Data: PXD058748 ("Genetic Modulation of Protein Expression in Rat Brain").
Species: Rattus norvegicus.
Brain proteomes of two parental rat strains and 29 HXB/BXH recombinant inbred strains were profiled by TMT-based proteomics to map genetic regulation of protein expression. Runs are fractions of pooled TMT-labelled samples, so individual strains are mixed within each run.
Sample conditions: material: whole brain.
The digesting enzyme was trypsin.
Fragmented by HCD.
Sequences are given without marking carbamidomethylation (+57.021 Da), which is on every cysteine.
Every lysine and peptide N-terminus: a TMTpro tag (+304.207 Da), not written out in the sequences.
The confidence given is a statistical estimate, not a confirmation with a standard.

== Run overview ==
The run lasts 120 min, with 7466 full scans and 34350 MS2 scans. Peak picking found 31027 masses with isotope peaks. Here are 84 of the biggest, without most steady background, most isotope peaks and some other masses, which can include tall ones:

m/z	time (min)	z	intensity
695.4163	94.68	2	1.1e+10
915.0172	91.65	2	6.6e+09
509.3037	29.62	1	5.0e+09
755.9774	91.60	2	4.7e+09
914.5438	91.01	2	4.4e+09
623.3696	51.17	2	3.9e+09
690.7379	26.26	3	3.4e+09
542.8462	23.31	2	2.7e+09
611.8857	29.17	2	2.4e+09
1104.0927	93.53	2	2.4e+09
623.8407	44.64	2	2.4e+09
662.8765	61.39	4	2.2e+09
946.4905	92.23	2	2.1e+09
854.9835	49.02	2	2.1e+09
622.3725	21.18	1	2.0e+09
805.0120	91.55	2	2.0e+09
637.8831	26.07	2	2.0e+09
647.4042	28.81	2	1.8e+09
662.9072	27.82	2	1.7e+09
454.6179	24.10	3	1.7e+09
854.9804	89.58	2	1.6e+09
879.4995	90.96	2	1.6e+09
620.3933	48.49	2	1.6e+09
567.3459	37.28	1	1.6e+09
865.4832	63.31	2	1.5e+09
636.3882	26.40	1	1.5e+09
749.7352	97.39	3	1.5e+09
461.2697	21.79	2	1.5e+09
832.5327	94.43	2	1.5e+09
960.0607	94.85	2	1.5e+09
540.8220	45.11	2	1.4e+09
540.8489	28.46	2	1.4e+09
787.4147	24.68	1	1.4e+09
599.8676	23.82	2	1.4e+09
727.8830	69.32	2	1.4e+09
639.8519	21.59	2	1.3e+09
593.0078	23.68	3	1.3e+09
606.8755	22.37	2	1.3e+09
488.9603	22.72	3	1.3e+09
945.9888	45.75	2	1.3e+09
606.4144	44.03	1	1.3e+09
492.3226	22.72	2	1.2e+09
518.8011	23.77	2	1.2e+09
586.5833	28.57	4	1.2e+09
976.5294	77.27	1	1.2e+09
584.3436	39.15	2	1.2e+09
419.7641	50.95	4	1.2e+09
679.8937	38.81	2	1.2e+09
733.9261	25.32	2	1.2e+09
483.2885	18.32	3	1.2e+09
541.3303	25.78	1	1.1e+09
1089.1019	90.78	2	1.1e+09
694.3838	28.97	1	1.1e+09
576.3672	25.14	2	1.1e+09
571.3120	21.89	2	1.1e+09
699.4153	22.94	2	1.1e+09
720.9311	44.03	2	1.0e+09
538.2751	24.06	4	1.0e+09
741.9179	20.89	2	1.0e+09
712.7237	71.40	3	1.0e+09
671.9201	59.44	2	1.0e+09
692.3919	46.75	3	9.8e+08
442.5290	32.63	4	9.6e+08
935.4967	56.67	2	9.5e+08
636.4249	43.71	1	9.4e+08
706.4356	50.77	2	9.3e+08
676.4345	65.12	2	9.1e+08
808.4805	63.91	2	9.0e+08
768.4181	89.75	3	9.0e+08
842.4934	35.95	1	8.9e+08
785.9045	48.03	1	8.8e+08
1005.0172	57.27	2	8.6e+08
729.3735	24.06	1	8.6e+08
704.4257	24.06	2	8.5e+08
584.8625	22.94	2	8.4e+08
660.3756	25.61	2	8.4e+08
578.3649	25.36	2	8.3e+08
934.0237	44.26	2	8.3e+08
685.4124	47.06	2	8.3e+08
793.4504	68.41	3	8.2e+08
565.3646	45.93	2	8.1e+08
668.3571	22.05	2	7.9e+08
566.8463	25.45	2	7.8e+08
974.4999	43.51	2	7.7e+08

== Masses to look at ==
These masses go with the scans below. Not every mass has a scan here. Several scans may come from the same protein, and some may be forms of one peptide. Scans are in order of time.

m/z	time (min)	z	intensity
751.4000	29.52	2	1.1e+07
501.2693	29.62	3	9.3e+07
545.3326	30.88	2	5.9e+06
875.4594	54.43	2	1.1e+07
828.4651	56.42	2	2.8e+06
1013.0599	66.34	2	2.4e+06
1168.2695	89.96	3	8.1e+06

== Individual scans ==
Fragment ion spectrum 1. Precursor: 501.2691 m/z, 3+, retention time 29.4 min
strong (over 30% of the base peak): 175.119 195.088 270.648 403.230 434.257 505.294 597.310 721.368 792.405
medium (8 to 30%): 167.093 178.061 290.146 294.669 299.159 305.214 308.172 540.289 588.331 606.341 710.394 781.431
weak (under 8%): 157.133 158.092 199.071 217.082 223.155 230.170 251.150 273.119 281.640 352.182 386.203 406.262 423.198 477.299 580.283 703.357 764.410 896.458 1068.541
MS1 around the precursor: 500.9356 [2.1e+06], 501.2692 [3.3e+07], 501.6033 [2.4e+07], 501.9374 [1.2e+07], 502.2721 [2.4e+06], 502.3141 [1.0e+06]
Candidates:
1) EATDAIGHLDR	confident
Protein: Interleukin enhancer-binding factor 3 (Ilf3, Q9JIL3)
Peak annotations: 158.092 y1-NH3, 167.093 int. GH-CO, 175.119 y1, 195.088 int. GH, 199.071 int. TD-H2O, 217.082 int. TD, 223.155 int. HL-CO, 251.150 int. HL, 270.648 y4²⁺, 273.119 y2-NH3, 290.146 y2, 299.159 y5²⁺, 305.214 cleaved tag, 308.172 int. IGH, 386.203 y3-NH3, 403.230 y3, 406.262 a1, 423.198 int. GHLD, 434.257 b1, 477.299 a2, 505.294 b2, 540.289 y4, 580.283 y5-NH3, 588.331 b3-H2O, 597.310 y5, 606.341 b3, 703.357 b4-H2O, 710.394 y6, 721.368 b4, 764.410 y7-NH3, 781.431 y7, 792.405 b5, 896.458 y8, 1068.541 y10

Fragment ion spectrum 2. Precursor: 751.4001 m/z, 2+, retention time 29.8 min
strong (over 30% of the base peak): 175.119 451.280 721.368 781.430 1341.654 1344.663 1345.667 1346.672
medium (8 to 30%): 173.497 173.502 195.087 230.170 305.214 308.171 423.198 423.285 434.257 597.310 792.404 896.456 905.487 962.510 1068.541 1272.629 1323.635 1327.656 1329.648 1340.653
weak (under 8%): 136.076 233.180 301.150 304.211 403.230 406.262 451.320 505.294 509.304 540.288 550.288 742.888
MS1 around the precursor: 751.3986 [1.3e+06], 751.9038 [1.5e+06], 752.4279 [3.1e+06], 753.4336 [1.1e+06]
Same neutral mass as scan 1, at another charge and at about the same time. Shared peaks include that scan's b5, y1, y3, y4, y5, y7, y8 and y10.
Candidates:
1) EATDAIGHLDR	confident
Protein: Interleukin enhancer-binding factor 3 (Ilf3, Q9JIL3)
Peak annotations: 175.119 y1, 195.087 int. GH, 305.214 cleaved tag, 308.171 int. IGH, 403.230 y3, 406.262 a1, 423.198 int. GHLD, 434.257 b1, 505.294 b2, 540.288 y4, 550.288 b8²⁺, 597.310 y5, 721.368 b4, 742.888 precursor-NH3²⁺, 781.430 y7, 792.404 b5, 896.456 y8, 905.487 b6, 962.510 b7, 1068.541 y10

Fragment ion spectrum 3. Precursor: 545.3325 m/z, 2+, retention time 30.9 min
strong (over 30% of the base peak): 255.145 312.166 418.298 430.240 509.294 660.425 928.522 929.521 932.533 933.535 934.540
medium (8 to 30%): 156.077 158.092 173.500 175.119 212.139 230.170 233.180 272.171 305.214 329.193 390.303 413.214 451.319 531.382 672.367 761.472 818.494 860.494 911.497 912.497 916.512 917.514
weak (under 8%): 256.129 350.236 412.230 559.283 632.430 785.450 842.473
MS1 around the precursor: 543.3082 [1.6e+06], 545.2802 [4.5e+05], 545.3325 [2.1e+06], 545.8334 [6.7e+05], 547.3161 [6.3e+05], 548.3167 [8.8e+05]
Candidates:
1) LLETPGR	possible
2) LLETGPR	unlikely
Protein: Transcription factor SOX (Nrsn2, A0ABZ3NNL1), if the peptide is right
Peak annotations for the first candidate: 158.092 y1-NH3, 175.119 y1, 256.129 int. TPG, 305.214 cleaved tag, 312.166 y3-NH3, 329.193 y3, 390.303 a1, 412.230 y4-H2O, 413.214 y4-NH3, 418.298 b1, 430.240 y4, 531.382 b2, 559.283 y5, 632.430 a3, 660.425 b3, 672.367 y6, 761.472 b4

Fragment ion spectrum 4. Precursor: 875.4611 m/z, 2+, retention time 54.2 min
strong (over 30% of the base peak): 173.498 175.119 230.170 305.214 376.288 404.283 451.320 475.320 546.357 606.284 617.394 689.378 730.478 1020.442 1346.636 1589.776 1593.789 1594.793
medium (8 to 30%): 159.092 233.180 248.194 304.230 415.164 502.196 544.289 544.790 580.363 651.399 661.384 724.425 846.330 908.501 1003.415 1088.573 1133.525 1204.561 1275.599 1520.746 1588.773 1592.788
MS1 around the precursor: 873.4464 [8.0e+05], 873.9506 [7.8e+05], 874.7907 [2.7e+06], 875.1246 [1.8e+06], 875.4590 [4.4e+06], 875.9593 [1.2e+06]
Candidates:
1) VAAALPGMESTQDR	confident
Protein: Ras-related protein Rab-6A (Rab6a, Q9WVB1)
Peak annotations: 175.119 y1, 305.214 cleaved tag, 376.288 a1, 404.283 b1, 415.164 int. PGME, 475.320 b2, 502.196 int. PGMES, 546.357 b3, 606.284 y5, 617.394 b4, 730.478 b5, 1003.415 y9-NH3, 1020.442 y9, 1133.525 y10, 1204.561 y11, 1275.599 y12, 1346.636 y13

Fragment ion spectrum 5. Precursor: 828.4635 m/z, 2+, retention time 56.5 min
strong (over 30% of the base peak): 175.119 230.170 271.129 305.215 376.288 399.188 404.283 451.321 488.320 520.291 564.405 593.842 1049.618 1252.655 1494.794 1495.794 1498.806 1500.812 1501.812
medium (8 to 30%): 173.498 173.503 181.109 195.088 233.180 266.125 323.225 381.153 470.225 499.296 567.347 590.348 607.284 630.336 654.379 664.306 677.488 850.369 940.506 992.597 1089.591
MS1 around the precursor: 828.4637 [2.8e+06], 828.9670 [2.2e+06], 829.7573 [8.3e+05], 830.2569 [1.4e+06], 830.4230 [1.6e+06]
Candidates:
1) VYSATNVELVTR	probable
Protein: Ankyrin repeat domain 13 family, member D (Predicted) (Ankrd13d, A6HYX0)
Peak annotations: 175.119 y1, 305.215 cleaved tag, 376.288 a1, 404.283 b1, 488.320 y4, 567.347 b2, 654.379 b3, 940.506 b6, 1089.591 y10, 1252.655 y11

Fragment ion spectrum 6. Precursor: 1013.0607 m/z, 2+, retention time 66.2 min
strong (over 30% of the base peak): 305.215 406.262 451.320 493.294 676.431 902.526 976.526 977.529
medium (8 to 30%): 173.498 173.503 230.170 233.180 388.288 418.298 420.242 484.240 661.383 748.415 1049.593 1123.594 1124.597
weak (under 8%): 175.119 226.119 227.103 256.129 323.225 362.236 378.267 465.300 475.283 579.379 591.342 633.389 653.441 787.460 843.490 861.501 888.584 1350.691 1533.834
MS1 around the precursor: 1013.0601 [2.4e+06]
Candidates:
1) TSPASLDFPEPQK	confident
Protein: Chromosome alignment-maintaining phosphoprotein 1 (Champ1, A6IWF8)
Peak annotations: 226.119 int. PQ, 227.103 int. PE, 256.129 int. SPA, 305.215 cleaved tag, 378.267 a1, 406.262 b1, 451.320 y1, 465.300 a2, 475.283 b2-H2O, 484.240 int. PASLD, 493.294 b2, 579.379 y2, 633.389 a4, 661.383 b4, 676.431 y3, 748.415 b5, 787.460 y4-H2O, 843.490 b6-H2O, 861.501 b6, 902.526 y5, 976.526 b7, 977.529 b7 isotope, 1049.593 y6, 1123.594 b8

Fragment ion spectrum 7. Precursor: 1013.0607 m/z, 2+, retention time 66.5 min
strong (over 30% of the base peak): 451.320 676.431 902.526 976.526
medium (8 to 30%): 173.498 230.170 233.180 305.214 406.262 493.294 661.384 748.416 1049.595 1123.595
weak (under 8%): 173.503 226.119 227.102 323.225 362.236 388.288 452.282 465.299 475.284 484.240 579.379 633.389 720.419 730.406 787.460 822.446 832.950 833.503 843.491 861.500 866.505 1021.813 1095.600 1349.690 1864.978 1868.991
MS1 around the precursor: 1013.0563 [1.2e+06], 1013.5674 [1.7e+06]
Same precursor as scan 6 and at about the same time. Shared peaks include scan 6's b6, b7, b8, y1, y2, y3, y5 and y6.
Candidates:
1) TSPASLDFPEPQK	confident
Protein: Chromosome alignment-maintaining phosphoprotein 1 (Champ1, A6IWF8)
Peak annotations: 226.119 int. PQ, 227.102 int. PE, 305.214 cleaved tag, 406.262 b1, 451.320 y1, 465.299 a2, 475.284 b2-H2O, 484.240 int. PASLD, 493.294 b2, 579.379 y2, 633.389 a4, 661.384 b4, 676.431 y3, 720.419 a5, 730.406 b5-H2O, 748.416 b5, 787.460 y4-H2O, 833.503 a6, 843.491 b6-H2O, 861.500 b6, 902.526 y5, 976.526 b7, 1049.595 y6, 1095.600 a8, 1123.595 b8, 1349.690 b10

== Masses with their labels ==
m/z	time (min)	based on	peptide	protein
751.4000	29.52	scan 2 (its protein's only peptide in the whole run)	EATDAIGHLDR	Ilf3 (rests on one peptide)
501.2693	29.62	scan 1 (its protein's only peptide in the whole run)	EATDAIGHLDR	Ilf3 (rests on one peptide)
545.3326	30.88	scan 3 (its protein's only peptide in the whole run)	LLETPGR (uncertain)	Nrsn2, if the peptide is right (rests on one peptide)
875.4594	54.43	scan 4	VAAALPGMESTQDR	Rab6a
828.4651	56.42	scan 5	VYSATNVELVTR	Ankrd13d
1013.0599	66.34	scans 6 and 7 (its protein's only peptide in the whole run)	TSPASLDFPEPQK	Champ1 (rests on one peptide)
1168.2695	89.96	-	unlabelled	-